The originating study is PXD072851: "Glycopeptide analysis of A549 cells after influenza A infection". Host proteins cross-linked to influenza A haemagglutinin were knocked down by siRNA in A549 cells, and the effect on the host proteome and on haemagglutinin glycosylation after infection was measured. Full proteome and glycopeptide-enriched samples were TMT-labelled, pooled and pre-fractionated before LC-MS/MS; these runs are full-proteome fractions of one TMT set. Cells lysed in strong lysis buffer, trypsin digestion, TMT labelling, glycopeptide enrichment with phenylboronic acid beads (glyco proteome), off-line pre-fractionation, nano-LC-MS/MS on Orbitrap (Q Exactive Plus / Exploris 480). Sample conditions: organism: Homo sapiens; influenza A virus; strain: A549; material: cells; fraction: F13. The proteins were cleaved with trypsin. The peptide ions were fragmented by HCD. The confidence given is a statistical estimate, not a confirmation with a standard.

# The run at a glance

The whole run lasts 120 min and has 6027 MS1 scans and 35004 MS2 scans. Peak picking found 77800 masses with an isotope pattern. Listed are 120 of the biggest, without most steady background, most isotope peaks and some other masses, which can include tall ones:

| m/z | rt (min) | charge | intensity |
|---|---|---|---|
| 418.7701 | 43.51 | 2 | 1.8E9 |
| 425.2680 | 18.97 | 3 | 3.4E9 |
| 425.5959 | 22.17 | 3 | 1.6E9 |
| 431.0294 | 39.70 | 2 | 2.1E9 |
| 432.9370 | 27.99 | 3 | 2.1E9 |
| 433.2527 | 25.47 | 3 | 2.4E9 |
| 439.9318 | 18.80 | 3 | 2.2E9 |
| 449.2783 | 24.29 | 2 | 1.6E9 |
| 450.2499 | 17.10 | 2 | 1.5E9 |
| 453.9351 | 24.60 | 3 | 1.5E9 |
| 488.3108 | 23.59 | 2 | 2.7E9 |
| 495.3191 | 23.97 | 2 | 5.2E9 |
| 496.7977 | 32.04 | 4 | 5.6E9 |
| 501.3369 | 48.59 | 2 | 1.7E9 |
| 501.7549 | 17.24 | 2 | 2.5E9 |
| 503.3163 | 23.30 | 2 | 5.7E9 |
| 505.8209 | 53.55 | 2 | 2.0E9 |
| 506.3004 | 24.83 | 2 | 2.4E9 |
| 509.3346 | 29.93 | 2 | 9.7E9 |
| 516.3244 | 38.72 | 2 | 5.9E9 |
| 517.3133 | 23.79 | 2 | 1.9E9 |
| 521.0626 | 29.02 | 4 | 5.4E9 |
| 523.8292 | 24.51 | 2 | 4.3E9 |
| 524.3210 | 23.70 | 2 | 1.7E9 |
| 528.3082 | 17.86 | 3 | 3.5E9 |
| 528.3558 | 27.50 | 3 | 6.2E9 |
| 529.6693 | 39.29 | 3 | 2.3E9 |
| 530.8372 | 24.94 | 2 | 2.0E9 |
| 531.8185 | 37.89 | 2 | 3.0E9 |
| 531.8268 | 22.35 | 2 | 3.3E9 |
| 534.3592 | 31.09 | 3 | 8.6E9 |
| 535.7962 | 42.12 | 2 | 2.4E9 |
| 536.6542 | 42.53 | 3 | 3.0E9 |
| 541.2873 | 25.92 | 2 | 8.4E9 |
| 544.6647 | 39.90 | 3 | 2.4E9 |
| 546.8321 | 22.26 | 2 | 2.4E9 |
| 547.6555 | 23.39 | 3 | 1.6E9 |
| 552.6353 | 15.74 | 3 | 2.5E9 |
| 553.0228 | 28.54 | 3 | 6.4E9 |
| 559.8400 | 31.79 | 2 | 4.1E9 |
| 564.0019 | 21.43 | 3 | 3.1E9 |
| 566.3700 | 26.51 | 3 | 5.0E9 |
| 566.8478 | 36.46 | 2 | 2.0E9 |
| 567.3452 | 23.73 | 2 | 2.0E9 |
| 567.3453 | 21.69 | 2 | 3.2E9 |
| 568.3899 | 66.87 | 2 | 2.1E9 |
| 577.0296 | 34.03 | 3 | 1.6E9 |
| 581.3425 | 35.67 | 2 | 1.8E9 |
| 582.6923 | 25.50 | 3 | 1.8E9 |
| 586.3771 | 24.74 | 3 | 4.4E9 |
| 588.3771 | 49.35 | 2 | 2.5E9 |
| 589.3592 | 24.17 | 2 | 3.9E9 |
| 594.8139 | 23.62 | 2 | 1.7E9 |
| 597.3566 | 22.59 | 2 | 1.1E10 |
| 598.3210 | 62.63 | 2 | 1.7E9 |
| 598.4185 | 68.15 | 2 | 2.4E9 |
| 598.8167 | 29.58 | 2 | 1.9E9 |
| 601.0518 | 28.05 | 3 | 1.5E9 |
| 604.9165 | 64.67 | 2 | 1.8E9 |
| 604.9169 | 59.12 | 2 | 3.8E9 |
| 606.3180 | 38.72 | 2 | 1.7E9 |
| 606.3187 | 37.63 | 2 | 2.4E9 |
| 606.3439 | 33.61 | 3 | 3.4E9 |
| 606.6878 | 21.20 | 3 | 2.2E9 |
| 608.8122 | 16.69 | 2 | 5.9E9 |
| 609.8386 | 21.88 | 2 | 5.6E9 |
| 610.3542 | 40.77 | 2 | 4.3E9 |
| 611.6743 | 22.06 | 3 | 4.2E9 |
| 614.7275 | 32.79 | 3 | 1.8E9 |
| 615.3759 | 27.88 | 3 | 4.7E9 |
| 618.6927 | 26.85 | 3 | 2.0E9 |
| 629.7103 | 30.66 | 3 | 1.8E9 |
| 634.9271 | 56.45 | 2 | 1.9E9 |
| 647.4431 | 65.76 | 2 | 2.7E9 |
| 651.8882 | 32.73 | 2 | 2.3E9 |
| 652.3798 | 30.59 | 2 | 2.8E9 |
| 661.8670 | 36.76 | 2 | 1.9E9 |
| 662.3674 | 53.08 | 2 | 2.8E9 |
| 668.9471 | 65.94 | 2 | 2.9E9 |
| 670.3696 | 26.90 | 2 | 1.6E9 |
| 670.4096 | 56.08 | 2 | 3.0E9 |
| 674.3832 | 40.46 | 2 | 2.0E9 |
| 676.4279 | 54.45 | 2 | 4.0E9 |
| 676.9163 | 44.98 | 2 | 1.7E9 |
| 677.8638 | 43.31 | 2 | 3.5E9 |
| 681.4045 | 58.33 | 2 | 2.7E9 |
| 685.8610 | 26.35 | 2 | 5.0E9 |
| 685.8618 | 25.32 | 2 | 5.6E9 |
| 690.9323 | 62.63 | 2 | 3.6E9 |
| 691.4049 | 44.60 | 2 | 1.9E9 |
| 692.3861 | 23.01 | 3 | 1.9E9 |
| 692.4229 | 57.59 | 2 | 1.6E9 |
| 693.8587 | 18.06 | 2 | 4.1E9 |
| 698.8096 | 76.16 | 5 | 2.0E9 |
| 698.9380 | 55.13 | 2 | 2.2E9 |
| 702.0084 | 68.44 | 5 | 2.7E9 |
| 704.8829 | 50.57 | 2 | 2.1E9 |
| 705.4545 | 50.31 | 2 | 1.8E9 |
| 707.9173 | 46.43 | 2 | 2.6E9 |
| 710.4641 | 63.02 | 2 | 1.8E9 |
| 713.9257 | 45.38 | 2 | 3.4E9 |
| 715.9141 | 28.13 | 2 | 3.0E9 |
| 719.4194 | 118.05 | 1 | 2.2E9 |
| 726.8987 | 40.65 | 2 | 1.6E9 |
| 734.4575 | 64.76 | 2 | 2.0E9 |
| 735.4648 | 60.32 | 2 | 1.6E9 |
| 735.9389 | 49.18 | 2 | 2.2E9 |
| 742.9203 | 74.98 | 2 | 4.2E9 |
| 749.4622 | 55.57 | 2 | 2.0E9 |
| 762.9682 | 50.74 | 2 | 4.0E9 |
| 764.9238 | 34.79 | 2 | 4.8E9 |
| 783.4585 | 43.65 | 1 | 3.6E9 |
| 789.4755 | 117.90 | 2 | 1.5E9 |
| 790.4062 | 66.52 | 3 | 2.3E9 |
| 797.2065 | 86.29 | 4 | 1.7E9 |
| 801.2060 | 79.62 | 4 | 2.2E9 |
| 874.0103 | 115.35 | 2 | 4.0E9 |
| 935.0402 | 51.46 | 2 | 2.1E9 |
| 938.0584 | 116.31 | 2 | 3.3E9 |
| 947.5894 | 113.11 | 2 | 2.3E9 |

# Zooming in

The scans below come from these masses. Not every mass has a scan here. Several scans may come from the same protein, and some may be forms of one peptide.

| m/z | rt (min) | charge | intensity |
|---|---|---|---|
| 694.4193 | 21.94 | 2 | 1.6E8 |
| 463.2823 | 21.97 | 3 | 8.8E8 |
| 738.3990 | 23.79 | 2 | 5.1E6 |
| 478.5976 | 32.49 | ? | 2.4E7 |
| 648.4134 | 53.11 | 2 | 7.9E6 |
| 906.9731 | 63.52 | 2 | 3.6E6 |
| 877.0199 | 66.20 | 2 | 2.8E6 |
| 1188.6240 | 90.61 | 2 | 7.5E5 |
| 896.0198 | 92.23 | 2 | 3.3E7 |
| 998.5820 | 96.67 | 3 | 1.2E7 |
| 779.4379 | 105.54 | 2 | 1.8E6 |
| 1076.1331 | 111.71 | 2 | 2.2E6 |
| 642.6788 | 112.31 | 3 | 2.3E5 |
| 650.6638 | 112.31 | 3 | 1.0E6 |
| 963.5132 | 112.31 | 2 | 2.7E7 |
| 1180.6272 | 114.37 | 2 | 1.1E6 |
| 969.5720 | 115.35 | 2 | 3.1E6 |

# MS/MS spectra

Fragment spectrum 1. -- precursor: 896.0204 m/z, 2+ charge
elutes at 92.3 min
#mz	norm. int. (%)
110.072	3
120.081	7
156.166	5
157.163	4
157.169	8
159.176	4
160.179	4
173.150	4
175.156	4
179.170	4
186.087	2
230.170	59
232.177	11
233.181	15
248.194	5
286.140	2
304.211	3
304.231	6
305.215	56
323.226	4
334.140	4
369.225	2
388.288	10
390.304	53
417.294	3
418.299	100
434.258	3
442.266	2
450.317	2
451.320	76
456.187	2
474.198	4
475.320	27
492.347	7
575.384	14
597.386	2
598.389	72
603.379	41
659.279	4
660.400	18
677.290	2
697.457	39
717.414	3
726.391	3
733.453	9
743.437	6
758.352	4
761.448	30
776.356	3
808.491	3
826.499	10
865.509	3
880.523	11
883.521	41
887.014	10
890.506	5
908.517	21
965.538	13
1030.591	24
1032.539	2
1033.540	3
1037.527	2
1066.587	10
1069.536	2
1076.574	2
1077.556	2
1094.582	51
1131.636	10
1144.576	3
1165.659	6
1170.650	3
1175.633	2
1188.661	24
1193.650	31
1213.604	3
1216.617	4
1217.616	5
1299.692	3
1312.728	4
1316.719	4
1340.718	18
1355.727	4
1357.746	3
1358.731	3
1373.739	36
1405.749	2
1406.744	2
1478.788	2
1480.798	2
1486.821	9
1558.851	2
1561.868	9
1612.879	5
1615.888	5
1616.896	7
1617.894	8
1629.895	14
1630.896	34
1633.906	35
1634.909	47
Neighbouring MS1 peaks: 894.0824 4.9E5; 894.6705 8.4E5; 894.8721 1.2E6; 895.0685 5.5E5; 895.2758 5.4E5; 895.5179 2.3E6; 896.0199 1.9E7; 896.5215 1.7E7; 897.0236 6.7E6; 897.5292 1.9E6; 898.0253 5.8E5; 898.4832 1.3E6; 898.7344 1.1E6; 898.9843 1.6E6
Peptide: [+304.2071]-IGQGTFGEVFK[+304.2071]
Est. probability: 0.99
Source protein: Cyclin-dependent kinase 9 (CDK9, P50750)
Explained peaks: 120.081 = F immonium, 186.087 = int(GQ), 286.140 = int(GEV), 305.215 = cleaved tag, 334.140 = int(FGE), 390.304 = a1, 418.299 = b1, 442.266 = y5²⁺, 451.320 = y1, 475.320 = b2, 575.384 = a3, 598.389 = y2, 603.379 = b3, 660.400 = b4, 697.457 = y3, 733.453 = a5, 743.437 = b5-H2O, 761.448 = b5, 808.491 = y4-H2O, 826.499 = y4, 865.509 = y5-H2O, 880.523 = a6, 883.521 = y5, 887.014 = parent-H2O²⁺, 890.506 = b6-H2O, 908.517 = b6, 965.538 = b7, 1030.591 = y6, 1066.587 = a8, 1076.574 = b8-H2O, 1077.556 = b8-NH3, 1094.582 = b8, 1131.636 = y7, 1165.659 = a9, 1170.650 = y8-H2O, 1175.633 = b9-H2O, 1188.661 = y8, 1193.650 = b9, 1299.692 = y9-NH3, 1312.728 = a10, 1316.719 = y9, 1340.718 = b10, 1355.727 = y10-H2O, 1373.739 = y10

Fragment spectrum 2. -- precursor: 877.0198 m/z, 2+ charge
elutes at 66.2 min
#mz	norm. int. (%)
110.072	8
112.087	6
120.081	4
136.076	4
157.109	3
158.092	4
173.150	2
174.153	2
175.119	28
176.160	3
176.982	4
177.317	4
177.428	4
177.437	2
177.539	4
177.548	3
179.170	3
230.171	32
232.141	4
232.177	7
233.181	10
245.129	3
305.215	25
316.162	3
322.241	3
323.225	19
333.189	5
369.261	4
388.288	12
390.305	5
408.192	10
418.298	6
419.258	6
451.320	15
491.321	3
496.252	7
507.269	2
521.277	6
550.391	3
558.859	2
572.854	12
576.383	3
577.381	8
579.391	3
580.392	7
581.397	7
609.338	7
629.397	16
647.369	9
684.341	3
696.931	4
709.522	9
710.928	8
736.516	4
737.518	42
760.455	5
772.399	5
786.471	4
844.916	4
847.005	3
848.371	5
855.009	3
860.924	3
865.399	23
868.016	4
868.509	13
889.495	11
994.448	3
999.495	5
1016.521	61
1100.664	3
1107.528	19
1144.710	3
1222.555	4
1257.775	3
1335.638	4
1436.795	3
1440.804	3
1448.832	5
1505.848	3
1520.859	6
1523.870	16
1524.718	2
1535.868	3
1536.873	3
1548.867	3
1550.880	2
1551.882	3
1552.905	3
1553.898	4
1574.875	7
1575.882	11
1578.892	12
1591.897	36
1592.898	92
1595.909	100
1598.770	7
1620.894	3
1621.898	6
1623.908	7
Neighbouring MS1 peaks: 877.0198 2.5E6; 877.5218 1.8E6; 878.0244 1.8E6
Peptide: [+304.2071]-K[+304.2071]PFYLYTGR
Est. probability: 0.99
Source protein: Tryptophan--tRNA ligase, cytoplasmic (WARS1, P23381)
Explained peaks: 112.087 = R-NH3 immonium, 120.081 = F immonium, 136.076 = Y immonium, 157.109 = y1-H2O, 158.092 = y1-NH3, 175.119 = y1, 232.141 = y2, 305.215 = cleaved tag, 316.162 = y3-NH3, 333.189 = y3, 408.192 = int(PFY), 496.252 = y4, 521.277 = int(PFYL), 572.854 = b4²⁺, 609.338 = y5, 629.397 = b5²⁺, 684.341 = int(PFYLY), 709.522 = a1, 710.928 = b6²⁺, 737.518 = b1, 772.399 = y6, 868.016 = parent-H2O²⁺, 868.509 = parent-NH3²⁺, 999.495 = y8-NH3, 1016.521 = y8, 1144.710 = b4

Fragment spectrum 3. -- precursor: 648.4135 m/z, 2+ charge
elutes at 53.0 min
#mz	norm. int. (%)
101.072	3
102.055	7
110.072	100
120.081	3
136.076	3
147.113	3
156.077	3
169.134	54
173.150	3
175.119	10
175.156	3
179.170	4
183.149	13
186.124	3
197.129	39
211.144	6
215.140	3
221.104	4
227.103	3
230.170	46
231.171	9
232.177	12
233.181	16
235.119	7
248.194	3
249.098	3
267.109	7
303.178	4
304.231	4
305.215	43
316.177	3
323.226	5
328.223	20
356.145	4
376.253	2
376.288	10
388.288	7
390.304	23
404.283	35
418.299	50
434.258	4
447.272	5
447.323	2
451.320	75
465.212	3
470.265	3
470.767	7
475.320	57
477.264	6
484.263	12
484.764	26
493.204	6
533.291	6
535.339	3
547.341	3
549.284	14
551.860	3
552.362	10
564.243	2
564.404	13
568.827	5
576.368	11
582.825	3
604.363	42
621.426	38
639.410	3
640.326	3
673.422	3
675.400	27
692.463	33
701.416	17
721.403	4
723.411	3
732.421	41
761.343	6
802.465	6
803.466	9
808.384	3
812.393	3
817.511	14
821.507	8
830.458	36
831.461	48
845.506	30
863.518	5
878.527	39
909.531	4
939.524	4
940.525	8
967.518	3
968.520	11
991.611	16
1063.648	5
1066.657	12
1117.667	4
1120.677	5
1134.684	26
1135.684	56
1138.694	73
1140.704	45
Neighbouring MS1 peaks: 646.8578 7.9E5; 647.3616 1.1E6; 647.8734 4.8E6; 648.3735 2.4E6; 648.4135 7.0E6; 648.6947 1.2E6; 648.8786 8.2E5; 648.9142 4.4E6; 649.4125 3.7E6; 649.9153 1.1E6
Peptide: [+304.2071]-LGEAGIK[+304.2071]
Est. probability: 0.99
Source protein: Arsenite methyltransferase (AS3MT, Q9HBK9)
Explained peaks: 102.055 = E immonium, 305.215 = cleaved tag, 390.304 = a1, 418.299 = b1, 447.323 = a2, 451.320 = y1, 475.320 = b2, 564.404 = y2, 576.368 = a3, 604.363 = b3, 621.426 = y3, 639.410 = parent-H2O²⁺, 675.400 = b4, 692.463 = y4, 732.421 = b5, 817.511 = a6, 821.507 = y5, 845.506 = b6, 878.527 = y6

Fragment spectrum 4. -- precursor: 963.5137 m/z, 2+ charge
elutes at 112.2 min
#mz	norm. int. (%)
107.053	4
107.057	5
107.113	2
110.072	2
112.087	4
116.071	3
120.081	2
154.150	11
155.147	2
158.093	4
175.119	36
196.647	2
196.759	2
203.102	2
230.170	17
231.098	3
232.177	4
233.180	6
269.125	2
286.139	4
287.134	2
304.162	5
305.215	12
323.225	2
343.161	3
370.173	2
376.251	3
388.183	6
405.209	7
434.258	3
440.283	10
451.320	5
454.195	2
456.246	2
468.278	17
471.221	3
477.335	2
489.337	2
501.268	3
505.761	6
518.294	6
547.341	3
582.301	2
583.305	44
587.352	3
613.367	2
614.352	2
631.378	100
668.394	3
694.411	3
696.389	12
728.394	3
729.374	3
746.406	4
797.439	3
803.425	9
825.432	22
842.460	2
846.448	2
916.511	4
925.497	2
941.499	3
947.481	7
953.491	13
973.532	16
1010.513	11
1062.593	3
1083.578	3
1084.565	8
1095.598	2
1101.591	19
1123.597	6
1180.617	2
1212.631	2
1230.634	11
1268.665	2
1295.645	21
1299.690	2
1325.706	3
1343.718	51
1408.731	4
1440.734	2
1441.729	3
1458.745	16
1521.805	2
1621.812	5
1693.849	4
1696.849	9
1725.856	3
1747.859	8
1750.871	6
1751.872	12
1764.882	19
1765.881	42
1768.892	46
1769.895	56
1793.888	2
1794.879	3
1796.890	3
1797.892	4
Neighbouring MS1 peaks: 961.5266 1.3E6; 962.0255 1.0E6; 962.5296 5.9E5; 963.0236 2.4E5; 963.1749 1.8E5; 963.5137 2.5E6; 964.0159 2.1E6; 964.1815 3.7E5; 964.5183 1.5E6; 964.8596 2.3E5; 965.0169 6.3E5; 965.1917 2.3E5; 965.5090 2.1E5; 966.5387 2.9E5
Peptide: [+304.2071]-YDLEQGLGDLLTER
Est. probability: 0.99
Source protein: E3 ubiquitin-protein ligase BRE1A (RNF20, Q5VTR2)
Explained peaks: 112.087 = R-NH3 immonium, 158.093 = y1-NH3, 175.119 = y1, 203.102 = int(TE-CO), 231.098 = int(TE), 286.139 = int(LGD), 287.134 = y2-NH3, 304.162 = y2, 305.215 = cleaved tag, 343.161 = int(GLGD), 388.183 = y3-NH3, 405.209 = y3, 440.283 = a1, 468.278 = b1, 501.268 = y4-NH3, 518.294 = y4, 583.305 = b2, 613.367 = y5-H2O, 614.352 = y5-NH3, 631.378 = y5, 668.394 = a3, 696.389 = b3, 728.394 = y6-H2O, 729.374 = y6-NH3, 746.406 = y6, 797.439 = a4, 803.425 = y7, 825.432 = b4, 916.511 = y8, 925.497 = a5, 953.491 = b5, 973.532 = y9, 1010.513 = b6, 1083.578 = y10-H2O, 1084.565 = y10-NH3, 1095.598 = a7, 1101.591 = y10, 1123.597 = b7, 1180.617 = b8, 1212.631 = y11-H2O, 1230.634 = y11, 1295.645 = b9, 1325.706 = y12-H2O, 1343.718 = y12, 1408.731 = b10, 1440.734 = y13-H2O, 1441.729 = y13-NH3, 1458.745 = y13, 1521.805 = b11

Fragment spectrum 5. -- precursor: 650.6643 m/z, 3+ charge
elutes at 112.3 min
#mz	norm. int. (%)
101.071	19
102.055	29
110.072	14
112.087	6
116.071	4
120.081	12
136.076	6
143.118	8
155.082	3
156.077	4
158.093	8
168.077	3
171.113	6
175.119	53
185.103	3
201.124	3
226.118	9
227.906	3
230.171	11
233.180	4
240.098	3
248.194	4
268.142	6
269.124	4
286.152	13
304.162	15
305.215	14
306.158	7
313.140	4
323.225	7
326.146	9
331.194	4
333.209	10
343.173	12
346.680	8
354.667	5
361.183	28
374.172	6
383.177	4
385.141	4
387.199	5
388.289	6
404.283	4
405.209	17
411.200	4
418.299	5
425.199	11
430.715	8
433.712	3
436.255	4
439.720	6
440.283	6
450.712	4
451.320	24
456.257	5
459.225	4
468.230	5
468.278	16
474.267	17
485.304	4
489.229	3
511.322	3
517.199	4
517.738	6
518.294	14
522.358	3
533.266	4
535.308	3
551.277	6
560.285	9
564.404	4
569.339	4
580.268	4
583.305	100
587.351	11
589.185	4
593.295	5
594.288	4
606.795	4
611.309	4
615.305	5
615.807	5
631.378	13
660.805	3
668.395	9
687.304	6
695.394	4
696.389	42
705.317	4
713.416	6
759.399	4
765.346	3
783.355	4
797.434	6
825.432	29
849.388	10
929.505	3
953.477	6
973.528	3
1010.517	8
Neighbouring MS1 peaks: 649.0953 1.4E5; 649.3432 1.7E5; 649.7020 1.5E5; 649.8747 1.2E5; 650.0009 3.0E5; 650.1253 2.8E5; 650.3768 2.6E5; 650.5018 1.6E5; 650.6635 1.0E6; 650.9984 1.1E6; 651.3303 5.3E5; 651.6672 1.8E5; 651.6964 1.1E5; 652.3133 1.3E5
Peptide: no peptide assigned

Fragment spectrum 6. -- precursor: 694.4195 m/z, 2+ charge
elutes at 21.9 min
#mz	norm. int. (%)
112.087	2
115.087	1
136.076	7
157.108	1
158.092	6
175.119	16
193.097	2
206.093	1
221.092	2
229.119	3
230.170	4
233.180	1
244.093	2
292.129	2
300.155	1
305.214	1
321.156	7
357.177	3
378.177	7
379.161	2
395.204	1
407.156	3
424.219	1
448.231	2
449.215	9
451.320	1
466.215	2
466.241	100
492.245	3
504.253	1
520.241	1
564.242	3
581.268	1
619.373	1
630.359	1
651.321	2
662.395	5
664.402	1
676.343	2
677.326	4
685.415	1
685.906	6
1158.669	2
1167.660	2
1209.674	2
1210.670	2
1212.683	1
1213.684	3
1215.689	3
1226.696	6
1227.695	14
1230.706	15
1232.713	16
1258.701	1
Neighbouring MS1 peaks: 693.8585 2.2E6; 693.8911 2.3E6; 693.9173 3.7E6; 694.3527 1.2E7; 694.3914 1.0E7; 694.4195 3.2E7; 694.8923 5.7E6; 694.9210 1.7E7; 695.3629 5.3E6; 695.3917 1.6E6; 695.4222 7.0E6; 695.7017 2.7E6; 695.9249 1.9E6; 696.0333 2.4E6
Peptide: [+304.2071]-K[+304.2071]FGQGSR
Est. probability: 0.90
Source protein: Small ribosomal subunit protein uS14 (RPS29, P62273)
Explained peaks: 112.087 = R-NH3 immonium, 157.108 = y1-H2O, 158.092 = y1-NH3, 175.119 = y1, 305.214 = cleaved tag, 504.253 = y5, 651.321 = y6, 685.415 = parent-H2O²⁺, 685.906 = parent-NH3²⁺

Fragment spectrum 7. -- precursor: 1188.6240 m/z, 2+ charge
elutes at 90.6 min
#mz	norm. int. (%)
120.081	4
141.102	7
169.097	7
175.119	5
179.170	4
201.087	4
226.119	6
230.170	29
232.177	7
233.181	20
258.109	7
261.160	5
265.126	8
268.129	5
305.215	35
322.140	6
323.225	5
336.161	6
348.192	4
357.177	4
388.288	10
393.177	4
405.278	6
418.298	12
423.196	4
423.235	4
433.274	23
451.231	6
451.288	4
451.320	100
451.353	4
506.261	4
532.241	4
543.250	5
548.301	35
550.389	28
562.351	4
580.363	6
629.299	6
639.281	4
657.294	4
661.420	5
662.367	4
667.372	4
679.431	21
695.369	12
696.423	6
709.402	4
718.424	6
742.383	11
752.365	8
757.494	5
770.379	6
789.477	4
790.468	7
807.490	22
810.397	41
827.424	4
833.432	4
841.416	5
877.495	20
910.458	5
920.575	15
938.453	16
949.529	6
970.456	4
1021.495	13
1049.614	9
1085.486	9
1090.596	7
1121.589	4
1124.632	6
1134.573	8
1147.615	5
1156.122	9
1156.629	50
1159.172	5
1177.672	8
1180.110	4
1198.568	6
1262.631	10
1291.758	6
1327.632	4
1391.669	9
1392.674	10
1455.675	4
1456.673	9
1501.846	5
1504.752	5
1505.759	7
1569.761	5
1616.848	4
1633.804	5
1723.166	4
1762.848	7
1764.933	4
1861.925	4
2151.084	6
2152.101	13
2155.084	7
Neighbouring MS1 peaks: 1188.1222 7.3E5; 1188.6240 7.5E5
Peptide: [+304.2071]-QDFDQM[+15.9949]LQEIQEVK[+304.2071] isolated at M+1
Est. probability: 0.75
Close rivals: [+304.2071]-QDFDQM[+15.9949]LQ[+0.9840]EIQEVK[+304.2071] (0.20)
Source protein: Proton-coupled zinc antiporter SLC30A9, mitochondrial (SLC30A9, Q6PML9)
Explained peaks (first sequence): 120.081 = F immonium, 305.215 = cleaved tag, 357.177 = int(QEV), 405.278 = a1, 433.274 = b1, 451.320 = y1, 548.301 = b2, 550.389 = y2, 661.420 = y3-H2O, 667.372 = a3, 679.431 = y3, 695.369 = b3, 789.477 = y4-H2O, 790.468 = y4-NH3, 807.490 = y4, 810.397 = b4, 910.458 = a5, 920.575 = y5, 938.453 = b5, 1021.495 = b6-CH4SO, 1049.614 = y6, 1085.486 = b6, 1134.573 = b7-CH4SO, 1156.122 = parent-CH4SO²⁺, 1156.629 = parent-CH4SO²⁺ M+1, 1177.672 = y7, 1198.568 = b7, 1262.631 = b8-CH4SO, 1391.669 = b9-CH4SO, 1392.674 = b9-CH4SO M+1, 1455.675 = b9, 1456.673 = b9 M+1, 1501.846 = y10-CH4SO, 1504.752 = b10-CH4SO, 1505.759 = b10-CH4SO M+1

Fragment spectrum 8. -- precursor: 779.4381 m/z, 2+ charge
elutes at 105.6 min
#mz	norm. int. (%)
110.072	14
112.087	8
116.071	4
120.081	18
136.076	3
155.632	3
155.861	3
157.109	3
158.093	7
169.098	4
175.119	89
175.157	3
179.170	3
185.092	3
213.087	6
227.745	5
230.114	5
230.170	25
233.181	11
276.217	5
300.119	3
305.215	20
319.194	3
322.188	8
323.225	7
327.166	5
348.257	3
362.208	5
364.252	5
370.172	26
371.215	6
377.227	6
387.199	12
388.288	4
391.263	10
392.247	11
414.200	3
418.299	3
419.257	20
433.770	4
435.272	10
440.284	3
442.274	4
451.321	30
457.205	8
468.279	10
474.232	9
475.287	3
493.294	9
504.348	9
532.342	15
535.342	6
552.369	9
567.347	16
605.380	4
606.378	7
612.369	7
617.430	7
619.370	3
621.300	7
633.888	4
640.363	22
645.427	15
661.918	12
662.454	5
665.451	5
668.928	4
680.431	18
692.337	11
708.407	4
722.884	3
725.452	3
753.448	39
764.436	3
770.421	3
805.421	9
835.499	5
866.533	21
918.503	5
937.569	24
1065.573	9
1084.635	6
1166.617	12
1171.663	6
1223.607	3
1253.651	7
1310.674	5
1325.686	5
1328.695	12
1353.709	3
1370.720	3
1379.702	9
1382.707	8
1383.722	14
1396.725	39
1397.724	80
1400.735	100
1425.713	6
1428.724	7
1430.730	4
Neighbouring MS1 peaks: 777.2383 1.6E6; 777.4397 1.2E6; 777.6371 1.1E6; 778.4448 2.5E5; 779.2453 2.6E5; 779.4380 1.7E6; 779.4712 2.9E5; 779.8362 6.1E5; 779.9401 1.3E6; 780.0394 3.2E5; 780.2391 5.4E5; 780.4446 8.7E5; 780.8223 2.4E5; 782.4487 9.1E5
Peptide: [+304.2071]-STFLLAFSPDR
Est. probability: 0.99
Source protein: Activating molecule in BECN1-regulated autophagy protein 1 (AMBRA1, Q9C0C7)
Explained peaks: 112.087 = R-NH3 immonium, 120.081 = F immonium, 157.109 = y1-H2O, 158.093 = y1-NH3, 175.119 = y1, 300.119 = int(SPD), 305.215 = cleaved tag, 362.208 = int(TFL), 364.252 = a1, 370.172 = y3-NH3, 387.199 = y3, 392.247 = b1, 457.205 = y4-NH3, 474.232 = y4, 475.287 = b2-H2O, 493.294 = b2, 612.369 = a3, 621.300 = y5, 640.363 = b3, 692.337 = y6, 725.452 = a4, 753.448 = b4, 770.421 = parent-H2O²⁺, 805.421 = y7, 866.533 = b5, 918.503 = y8, 937.569 = b6, 1065.573 = y9, 1084.635 = b7, 1166.617 = y10, 1171.663 = b8

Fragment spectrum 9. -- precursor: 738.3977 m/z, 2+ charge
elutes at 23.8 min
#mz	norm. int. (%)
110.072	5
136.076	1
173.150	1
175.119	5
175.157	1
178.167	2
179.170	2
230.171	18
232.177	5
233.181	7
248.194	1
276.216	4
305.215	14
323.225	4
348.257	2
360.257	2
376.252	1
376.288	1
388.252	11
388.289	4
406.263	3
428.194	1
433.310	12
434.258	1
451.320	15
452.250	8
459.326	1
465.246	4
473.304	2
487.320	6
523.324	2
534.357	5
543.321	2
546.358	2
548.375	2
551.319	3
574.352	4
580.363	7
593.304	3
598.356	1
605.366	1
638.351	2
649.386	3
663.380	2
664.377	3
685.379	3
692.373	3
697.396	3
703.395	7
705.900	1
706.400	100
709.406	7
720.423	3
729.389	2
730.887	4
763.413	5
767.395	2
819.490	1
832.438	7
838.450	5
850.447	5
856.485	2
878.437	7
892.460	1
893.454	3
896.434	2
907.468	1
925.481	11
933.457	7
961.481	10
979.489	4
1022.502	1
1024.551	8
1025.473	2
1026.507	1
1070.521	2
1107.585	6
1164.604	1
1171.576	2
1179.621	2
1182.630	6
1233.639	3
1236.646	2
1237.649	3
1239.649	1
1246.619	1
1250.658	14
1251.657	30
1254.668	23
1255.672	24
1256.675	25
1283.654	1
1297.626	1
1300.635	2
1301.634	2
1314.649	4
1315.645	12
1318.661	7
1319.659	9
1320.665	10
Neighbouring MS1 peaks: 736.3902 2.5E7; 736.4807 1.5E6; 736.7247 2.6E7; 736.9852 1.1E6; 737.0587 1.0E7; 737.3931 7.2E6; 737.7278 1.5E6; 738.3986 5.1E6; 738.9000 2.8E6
Peptide: [+304.2071]-M[+15.9949]VSEEEK[+304.2071]
Est. probability: 0.90
Source protein: Coiled-coil domain-containing protein 43 (CCDC43, Q96MW1)
Explained peaks: 305.215 = cleaved tag, 433.310 = y1-H2O, 451.320 = y1, 452.250 = b1, 487.320 = b2-CH4SO, 523.324 = a2, 551.319 = b2, 574.352 = b3-CH4SO, 580.363 = y2, 638.351 = b3, 692.373 = y3-NH3, 703.395 = b4-CH4SO, 706.400 = parent-CH4SO²⁺, 709.406 = y3, 729.389 = parent-H2O²⁺, 767.395 = b4, 832.438 = b5-CH4SO, 838.450 = y4, 896.434 = b5, 907.468 = y5-H2O, 925.481 = y5, 961.481 = b6-CH4SO, 1024.551 = y6, 1025.473 = b6

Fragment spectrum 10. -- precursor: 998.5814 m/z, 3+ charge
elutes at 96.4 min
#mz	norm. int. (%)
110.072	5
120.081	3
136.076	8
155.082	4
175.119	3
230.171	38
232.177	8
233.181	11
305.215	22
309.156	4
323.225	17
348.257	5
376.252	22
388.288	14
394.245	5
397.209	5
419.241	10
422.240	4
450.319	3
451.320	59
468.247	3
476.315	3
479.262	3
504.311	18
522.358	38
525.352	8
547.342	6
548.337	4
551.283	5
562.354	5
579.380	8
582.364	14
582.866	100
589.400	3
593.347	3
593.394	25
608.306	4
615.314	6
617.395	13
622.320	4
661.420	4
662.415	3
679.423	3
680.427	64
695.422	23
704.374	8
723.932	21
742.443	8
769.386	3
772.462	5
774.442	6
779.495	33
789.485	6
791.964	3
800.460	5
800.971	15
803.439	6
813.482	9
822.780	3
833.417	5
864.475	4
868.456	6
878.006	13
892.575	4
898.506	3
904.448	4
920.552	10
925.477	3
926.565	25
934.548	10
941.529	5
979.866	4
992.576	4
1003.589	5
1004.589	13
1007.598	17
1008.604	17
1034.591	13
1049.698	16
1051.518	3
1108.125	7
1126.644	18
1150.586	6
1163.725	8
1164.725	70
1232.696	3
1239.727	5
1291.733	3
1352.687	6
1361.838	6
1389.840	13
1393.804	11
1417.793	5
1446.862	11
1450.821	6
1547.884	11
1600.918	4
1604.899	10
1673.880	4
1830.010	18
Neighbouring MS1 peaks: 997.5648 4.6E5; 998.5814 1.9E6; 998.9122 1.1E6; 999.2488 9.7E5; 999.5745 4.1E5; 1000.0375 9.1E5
Peptide: [+304.2071]-AQLK[+304.2071]DPQGPGPGLEAFVSAAK[+304.2071]
Est. probability: 0.99
Source protein: Nucleolar pre-ribosomal-associated protein 1 (URB1, O60287)
Explained peaks: 120.081 = F immonium, 155.082 = int(GP), 305.215 = cleaved tag, 309.156 = int(GPGP), 348.257 = a1, 376.252 = b1, 397.209 = int(PGLE), 422.240 = int(PGPGL), 451.320 = y1, 468.247 = int(PGLEA), 476.315 = a2, 504.311 = b2, 522.358 = y2, 525.352 = b4²⁺, 548.337 = int(K[+304.2071]D), 551.283 = int(PGPGLE), 582.866 = b5²⁺, 589.400 = a3, 593.394 = y3, 615.314 = int(PGLEAF), 617.395 = b3, 661.420 = int(LK[+304.2071]D), 662.415 = y4-H2O, 680.427 = y4, 695.422 = b7²⁺, 723.932 = b8²⁺, 772.462 = b9²⁺, 774.442 = y13²⁺, 779.495 = y5, 789.485 = int(QLK[+304.2071]D), 791.964 = b10-H2O²⁺, 800.971 = b10²⁺, 878.006 = b12²⁺, 926.565 = y6, 934.548 = b13²⁺, 992.576 = parent-H2O³⁺, 1034.591 = b15²⁺, 1049.698 = b4, 1108.125 = b16²⁺, 1126.644 = y8, 1164.725 = b5, 1239.727 = y9, 1361.838 = a7, 1389.840 = b7, 1393.804 = y11, 1446.862 = b8, 1450.821 = y12, 1547.884 = y13, 1600.918 = b10, 1604.899 = y14, 1830.010 = y16

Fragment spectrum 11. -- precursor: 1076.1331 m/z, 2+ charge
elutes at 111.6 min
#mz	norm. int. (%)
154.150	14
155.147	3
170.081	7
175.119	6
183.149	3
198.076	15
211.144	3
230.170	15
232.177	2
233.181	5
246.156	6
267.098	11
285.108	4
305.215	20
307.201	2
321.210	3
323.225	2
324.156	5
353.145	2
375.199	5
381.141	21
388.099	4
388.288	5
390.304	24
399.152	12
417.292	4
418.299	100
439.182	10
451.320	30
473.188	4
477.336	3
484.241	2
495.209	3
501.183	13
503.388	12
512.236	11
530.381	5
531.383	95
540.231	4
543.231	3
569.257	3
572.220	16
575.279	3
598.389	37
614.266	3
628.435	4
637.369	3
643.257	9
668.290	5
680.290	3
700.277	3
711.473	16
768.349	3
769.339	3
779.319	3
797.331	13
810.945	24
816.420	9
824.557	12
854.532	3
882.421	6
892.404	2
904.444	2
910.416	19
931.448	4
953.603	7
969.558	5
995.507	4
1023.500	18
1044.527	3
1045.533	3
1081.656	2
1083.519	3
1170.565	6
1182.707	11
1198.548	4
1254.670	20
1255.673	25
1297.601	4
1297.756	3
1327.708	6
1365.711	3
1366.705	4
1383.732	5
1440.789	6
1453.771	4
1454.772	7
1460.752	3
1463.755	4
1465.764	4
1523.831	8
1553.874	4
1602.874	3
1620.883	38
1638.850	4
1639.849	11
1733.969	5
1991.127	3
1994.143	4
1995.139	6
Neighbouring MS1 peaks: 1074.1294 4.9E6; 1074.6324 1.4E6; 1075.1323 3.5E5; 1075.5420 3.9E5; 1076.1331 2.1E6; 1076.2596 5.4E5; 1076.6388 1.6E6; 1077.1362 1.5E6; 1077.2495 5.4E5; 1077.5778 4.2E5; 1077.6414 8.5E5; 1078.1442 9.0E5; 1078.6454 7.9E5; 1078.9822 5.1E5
Peptide: [+304.2071]-LLPPEDTQELIFK[+304.2071]
Est. probability: 0.99
Source protein: Nucleolar pre-ribosomal-associated protein 1 (URB1, O60287)
Explained peaks: 183.149 = int(LP-CO), 211.144 = int(LP), 305.215 = cleaved tag, 324.156 = int(PPE), 390.304 = a1, 418.299 = b1, 439.182 = int(PPED), 451.320 = y1, 503.388 = a2, 531.383 = b2, 540.231 = int(PPEDT), 598.389 = y2, 628.435 = b3, 668.290 = int(PPEDTQ), 700.277 = int(PEDTQE), 711.473 = y3, 810.945 = y11²⁺, 824.557 = y4, 854.532 = b5, 953.603 = y5, 969.558 = b6, 1081.656 = y6, 1182.707 = y7, 1327.708 = b9, 1440.789 = b10, 1523.831 = y10, 1553.874 = b11, 1602.874 = y11-H2O, 1620.883 = y11, 1733.969 = y12

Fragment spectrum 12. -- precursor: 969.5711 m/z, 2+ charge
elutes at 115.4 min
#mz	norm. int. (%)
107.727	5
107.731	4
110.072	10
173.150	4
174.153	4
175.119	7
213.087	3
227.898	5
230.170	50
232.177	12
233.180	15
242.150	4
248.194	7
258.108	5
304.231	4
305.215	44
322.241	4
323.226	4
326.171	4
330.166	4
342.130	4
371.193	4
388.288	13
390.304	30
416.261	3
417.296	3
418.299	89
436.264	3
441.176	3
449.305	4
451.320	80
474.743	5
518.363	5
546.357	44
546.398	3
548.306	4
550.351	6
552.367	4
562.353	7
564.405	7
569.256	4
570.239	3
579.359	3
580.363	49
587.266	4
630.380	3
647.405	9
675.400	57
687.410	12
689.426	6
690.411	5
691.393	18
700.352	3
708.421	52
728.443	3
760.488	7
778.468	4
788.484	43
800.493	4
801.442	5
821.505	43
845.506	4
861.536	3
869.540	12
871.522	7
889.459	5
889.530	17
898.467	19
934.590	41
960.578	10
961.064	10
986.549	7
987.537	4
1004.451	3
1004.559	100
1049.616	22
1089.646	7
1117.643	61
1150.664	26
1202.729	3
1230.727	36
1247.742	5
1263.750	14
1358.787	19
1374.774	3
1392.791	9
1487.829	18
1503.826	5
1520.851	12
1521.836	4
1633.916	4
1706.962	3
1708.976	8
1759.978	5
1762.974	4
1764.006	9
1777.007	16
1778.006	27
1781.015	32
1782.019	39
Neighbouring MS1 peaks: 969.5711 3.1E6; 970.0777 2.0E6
Peptide: [+304.2071]-LQELTDLLQEK[+304.2071]
Est. probability: 0.99
Source protein: E3 ubiquitin-protein ligase BRE1A (RNF20, Q5VTR2)
Explained peaks: 242.150 = int(LQ), 258.108 = int(QE), 305.215 = cleaved tag, 330.166 = int(LTD), 371.193 = int(QEL), 390.304 = a1, 418.299 = b1, 451.320 = y1, 518.363 = a2, 546.357 = b2, 562.353 = y2-H2O, 580.363 = y2, 647.405 = a3, 675.400 = b3, 690.411 = y3-H2O, 691.393 = y3-NH3, 708.421 = y3, 760.488 = a4, 788.484 = b4, 821.505 = y4, 861.536 = a5, 871.522 = b5-H2O, 889.530 = b5, 934.590 = y5, 960.578 = parent-H2O²⁺, 961.064 = parent-NH3²⁺, 986.549 = b6-H2O, 987.537 = b6-NH3, 1004.559 = b6, 1049.616 = y6, 1089.646 = a7, 1117.643 = b7, 1150.664 = y7, 1202.729 = a8, 1230.727 = b8, 1263.750 = y8, 1358.787 = b9, 1374.774 = y9-H2O, 1392.791 = y9, 1487.829 = b10, 1503.826 = y10-NH3, 1520.851 = y10

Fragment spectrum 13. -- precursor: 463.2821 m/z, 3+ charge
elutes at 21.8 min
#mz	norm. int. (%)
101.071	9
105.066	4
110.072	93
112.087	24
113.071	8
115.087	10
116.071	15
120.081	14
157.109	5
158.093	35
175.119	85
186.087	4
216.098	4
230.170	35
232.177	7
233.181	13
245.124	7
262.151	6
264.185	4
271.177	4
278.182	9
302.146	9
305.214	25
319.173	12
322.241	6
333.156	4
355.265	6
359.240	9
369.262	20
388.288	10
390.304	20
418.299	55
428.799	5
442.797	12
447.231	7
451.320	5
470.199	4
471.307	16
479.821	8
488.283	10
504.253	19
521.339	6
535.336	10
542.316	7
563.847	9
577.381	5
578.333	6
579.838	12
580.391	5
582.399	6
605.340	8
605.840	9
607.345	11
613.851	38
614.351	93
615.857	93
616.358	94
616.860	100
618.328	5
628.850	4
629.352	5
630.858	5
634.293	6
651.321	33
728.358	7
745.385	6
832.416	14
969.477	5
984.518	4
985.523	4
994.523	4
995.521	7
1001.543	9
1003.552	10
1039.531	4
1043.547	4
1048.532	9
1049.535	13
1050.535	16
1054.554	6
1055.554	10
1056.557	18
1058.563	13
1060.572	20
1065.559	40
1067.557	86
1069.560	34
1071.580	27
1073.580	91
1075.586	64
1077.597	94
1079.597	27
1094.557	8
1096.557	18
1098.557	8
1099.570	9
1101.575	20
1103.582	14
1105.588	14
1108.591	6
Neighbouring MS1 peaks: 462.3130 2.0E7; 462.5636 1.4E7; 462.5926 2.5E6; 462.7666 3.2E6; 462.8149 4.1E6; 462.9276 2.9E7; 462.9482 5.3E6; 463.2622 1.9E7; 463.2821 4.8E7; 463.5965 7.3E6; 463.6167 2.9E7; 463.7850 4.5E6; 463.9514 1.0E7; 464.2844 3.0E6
Same neutral mass as scan 6, in a different charge state and at about the same time. Shared peaks include that scan's y1, y5 and y6.
Peptide: [+304.2071]-K[+304.2071]FGQGSR
Est. probability: 0.99
Source protein: Small ribosomal subunit protein uS14 (RPS29, P62273)
Explained peaks: 101.071 = Q immonium, 112.087 = R-NH3 immonium, 120.081 = F immonium, 157.109 = y1-H2O, 158.093 = y1-NH3, 175.119 = y1, 245.124 = y2-NH3, 262.151 = y2, 302.146 = y3-NH3, 305.214 = cleaved tag, 319.173 = y3, 369.262 = b1²⁺, 442.797 = b2²⁺, 447.231 = y4, 471.307 = b3²⁺, 504.253 = y5, 535.336 = b4²⁺, 563.847 = b5²⁺, 634.293 = y6-NH3, 651.321 = y6
Probable second peptide in the scan: [+304.2071]-IHSQEEALR (3+), giving 359.240 = y3, 488.283 = y4, 745.385 = y6, 832.416 = y7, 969.477 = y8, 1099.570 = b7

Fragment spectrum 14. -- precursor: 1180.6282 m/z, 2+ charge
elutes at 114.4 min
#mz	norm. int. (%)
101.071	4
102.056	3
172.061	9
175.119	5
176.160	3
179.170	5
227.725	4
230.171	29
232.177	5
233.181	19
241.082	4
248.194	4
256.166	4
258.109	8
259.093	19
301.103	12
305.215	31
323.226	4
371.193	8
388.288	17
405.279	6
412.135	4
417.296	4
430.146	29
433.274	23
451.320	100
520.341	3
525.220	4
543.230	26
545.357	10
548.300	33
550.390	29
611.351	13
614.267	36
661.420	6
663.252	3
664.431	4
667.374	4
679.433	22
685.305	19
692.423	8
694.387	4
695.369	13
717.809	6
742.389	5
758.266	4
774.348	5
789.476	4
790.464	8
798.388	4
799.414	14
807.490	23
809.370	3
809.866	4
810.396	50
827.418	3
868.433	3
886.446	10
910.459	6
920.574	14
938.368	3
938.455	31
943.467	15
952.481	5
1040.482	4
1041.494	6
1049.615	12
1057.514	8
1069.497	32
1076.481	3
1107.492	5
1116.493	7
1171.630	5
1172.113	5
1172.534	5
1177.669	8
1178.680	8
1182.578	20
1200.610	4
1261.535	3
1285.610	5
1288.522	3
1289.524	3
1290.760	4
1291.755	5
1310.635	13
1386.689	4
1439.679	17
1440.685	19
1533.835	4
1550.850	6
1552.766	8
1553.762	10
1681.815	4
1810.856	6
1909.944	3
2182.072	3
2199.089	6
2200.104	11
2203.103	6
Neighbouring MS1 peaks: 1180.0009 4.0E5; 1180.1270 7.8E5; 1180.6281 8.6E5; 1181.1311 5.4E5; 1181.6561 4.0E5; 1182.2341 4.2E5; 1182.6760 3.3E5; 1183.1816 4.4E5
Peptide: [+304.2071]-QDFDQMLQEIQEVK[+304.2071] isolated at M+1
Est. probability: 0.80
Close rivals: [+304.2071]-QDFDQMLQ[+0.9840]EIQEVK[+304.2071] (0.10)
Source protein: Proton-coupled zinc antiporter SLC30A9, mitochondrial (SLC30A9, Q6PML9)
Explained peaks (first sequence): 101.071 = Q immonium, 102.056 = E immonium, 258.109 = int(QE), 305.215 = cleaved tag, 371.193 = int(LQE), 405.279 = a1, 433.274 = b1, 451.320 = y1, 548.300 = b2, 550.390 = y2, 661.420 = y3-H2O, 667.374 = a3, 679.433 = y3, 695.369 = b3, 789.476 = y4-H2O, 790.464 = y4-NH3, 807.490 = y4, 810.396 = b4, 910.459 = a5, 920.574 = y5, 938.455 = b5, 1041.494 = a6, 1049.615 = y6, 1069.497 = b6, 1177.669 = y7, 1178.680 = y7 M+1, 1182.578 = b7, 1290.760 = y8, 1291.755 = y8 M+1, 1310.635 = b8, 1439.679 = b9, 1440.685 = b9 M+1, 1552.766 = b10, 1553.762 = b10 M+1, 1909.944 = y13-NH3

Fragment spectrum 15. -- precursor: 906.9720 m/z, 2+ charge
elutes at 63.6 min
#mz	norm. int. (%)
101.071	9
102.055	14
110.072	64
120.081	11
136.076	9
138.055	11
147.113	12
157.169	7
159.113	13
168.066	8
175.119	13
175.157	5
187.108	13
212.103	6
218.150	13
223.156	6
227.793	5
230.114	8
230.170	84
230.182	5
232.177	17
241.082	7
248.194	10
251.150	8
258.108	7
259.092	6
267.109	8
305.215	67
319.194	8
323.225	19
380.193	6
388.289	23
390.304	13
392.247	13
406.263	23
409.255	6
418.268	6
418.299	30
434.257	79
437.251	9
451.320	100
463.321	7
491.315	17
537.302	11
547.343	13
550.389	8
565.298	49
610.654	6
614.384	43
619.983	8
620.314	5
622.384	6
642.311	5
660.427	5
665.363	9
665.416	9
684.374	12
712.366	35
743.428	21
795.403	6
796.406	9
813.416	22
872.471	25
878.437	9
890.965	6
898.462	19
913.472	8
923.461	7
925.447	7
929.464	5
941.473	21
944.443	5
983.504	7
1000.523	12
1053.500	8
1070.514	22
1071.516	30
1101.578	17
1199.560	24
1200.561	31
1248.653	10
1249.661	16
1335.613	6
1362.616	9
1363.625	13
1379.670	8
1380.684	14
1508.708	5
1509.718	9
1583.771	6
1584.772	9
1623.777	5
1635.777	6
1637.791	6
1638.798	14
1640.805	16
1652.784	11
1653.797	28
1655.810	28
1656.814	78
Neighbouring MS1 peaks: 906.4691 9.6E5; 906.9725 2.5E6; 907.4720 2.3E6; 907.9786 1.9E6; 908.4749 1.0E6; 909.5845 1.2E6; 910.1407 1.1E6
Peptide: [+304.2071]-EMFTQEEYK[+304.2071]
Est. probability: 0.99
Source protein: UPF0489 protein C5orf22 (C5orf22, Q49AR2)
Explained peaks: 101.071 = Q immonium, 102.055 = E immonium, 120.081 = F immonium, 136.076 = Y immonium, 305.215 = cleaved tag, 406.263 = a1, 434.257 = b1, 451.320 = y1, 537.302 = a2, 565.298 = b2, 614.384 = y2, 684.374 = a3, 712.366 = b3, 743.428 = y3, 795.403 = b4-H2O, 813.416 = b4, 872.471 = y4, 898.462 = parent-NH3²⁺, 913.472 = a5, 923.461 = b5-H2O, 941.473 = b5, 983.504 = y5-NH3, 1000.523 = y5, 1053.500 = b6-NH3, 1070.514 = b6, 1101.578 = y6, 1199.560 = b7, 1200.561 = b7 M+1, 1248.653 = y7, 1362.616 = b8, 1363.625 = b8 M+1, 1379.670 = y8

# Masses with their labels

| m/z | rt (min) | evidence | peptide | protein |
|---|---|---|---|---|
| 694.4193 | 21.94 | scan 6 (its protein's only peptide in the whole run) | [+304.2071]-K[+304.2071]FGQGSR | RPS29 (rests on one peptide) |
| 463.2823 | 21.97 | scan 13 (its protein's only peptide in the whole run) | [+304.2071]-K[+304.2071]FGQGSR | RPS29 (rests on one peptide) |
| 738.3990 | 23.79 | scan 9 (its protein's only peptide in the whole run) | [+304.2071]-M[+15.9949]VSEEEK[+304.2071] | CCDC43 (rests on one peptide) |
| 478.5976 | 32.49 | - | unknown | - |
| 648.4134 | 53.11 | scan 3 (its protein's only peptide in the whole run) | [+304.2071]-LGEAGIK[+304.2071] | AS3MT (rests on one peptide) |
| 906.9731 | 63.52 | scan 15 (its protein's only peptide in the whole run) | [+304.2071]-EMFTQEEYK[+304.2071] | C5orf22 (rests on one peptide) |
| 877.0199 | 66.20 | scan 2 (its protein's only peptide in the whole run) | [+304.2071]-K[+304.2071]PFYLYTGR | WARS1 (rests on one peptide) |
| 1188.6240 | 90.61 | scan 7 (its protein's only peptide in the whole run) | [+304.2071]-QDFDQM[+15.9949]LQEIQEVK[+304.2071] isolated at M+1 (uncertain) | SLC30A9 (rests on one peptide) |
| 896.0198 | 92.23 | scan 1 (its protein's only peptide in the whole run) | [+304.2071]-IGQGTFGEVFK[+304.2071] | CDK9 (rests on one peptide) |
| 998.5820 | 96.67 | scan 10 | [+304.2071]-AQLK[+304.2071]DPQGPGPGLEAFVSAAK[+304.2071] | URB1 |
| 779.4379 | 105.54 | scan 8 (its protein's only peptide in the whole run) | [+304.2071]-STFLLAFSPDR | AMBRA1 (rests on one peptide) |
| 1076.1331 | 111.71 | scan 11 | [+304.2071]-LLPPEDTQELIFK[+304.2071] | URB1 |
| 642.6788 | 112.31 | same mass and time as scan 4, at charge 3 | [+304.2071]-YDLEQGLGDLLTER | RNF20 |
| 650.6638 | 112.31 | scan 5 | unknown | - |
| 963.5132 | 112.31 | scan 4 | [+304.2071]-YDLEQGLGDLLTER | RNF20 |
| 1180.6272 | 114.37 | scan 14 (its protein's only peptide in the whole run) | [+304.2071]-QDFDQMLQEIQEVK[+304.2071] isolated at M+1 (uncertain) | SLC30A9 (rests on one peptide) |
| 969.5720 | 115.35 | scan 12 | [+304.2071]-LQELTDLLQEK[+304.2071] | RNF20 |

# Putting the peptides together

- Scans 4 and 12: 2 peptides of E3 ubiquitin-protein ligase BRE1A (RNF20, Q5VTR2). These scans cover residues 111-124 and 232-242 of its 975 residues.
- Scans 10 and 11: 2 peptides of Nucleolar pre-ribosomal-associated protein 1 (URB1, O60287). These scans cover residues 37-57 and 1615-1627 of its 2271 residues.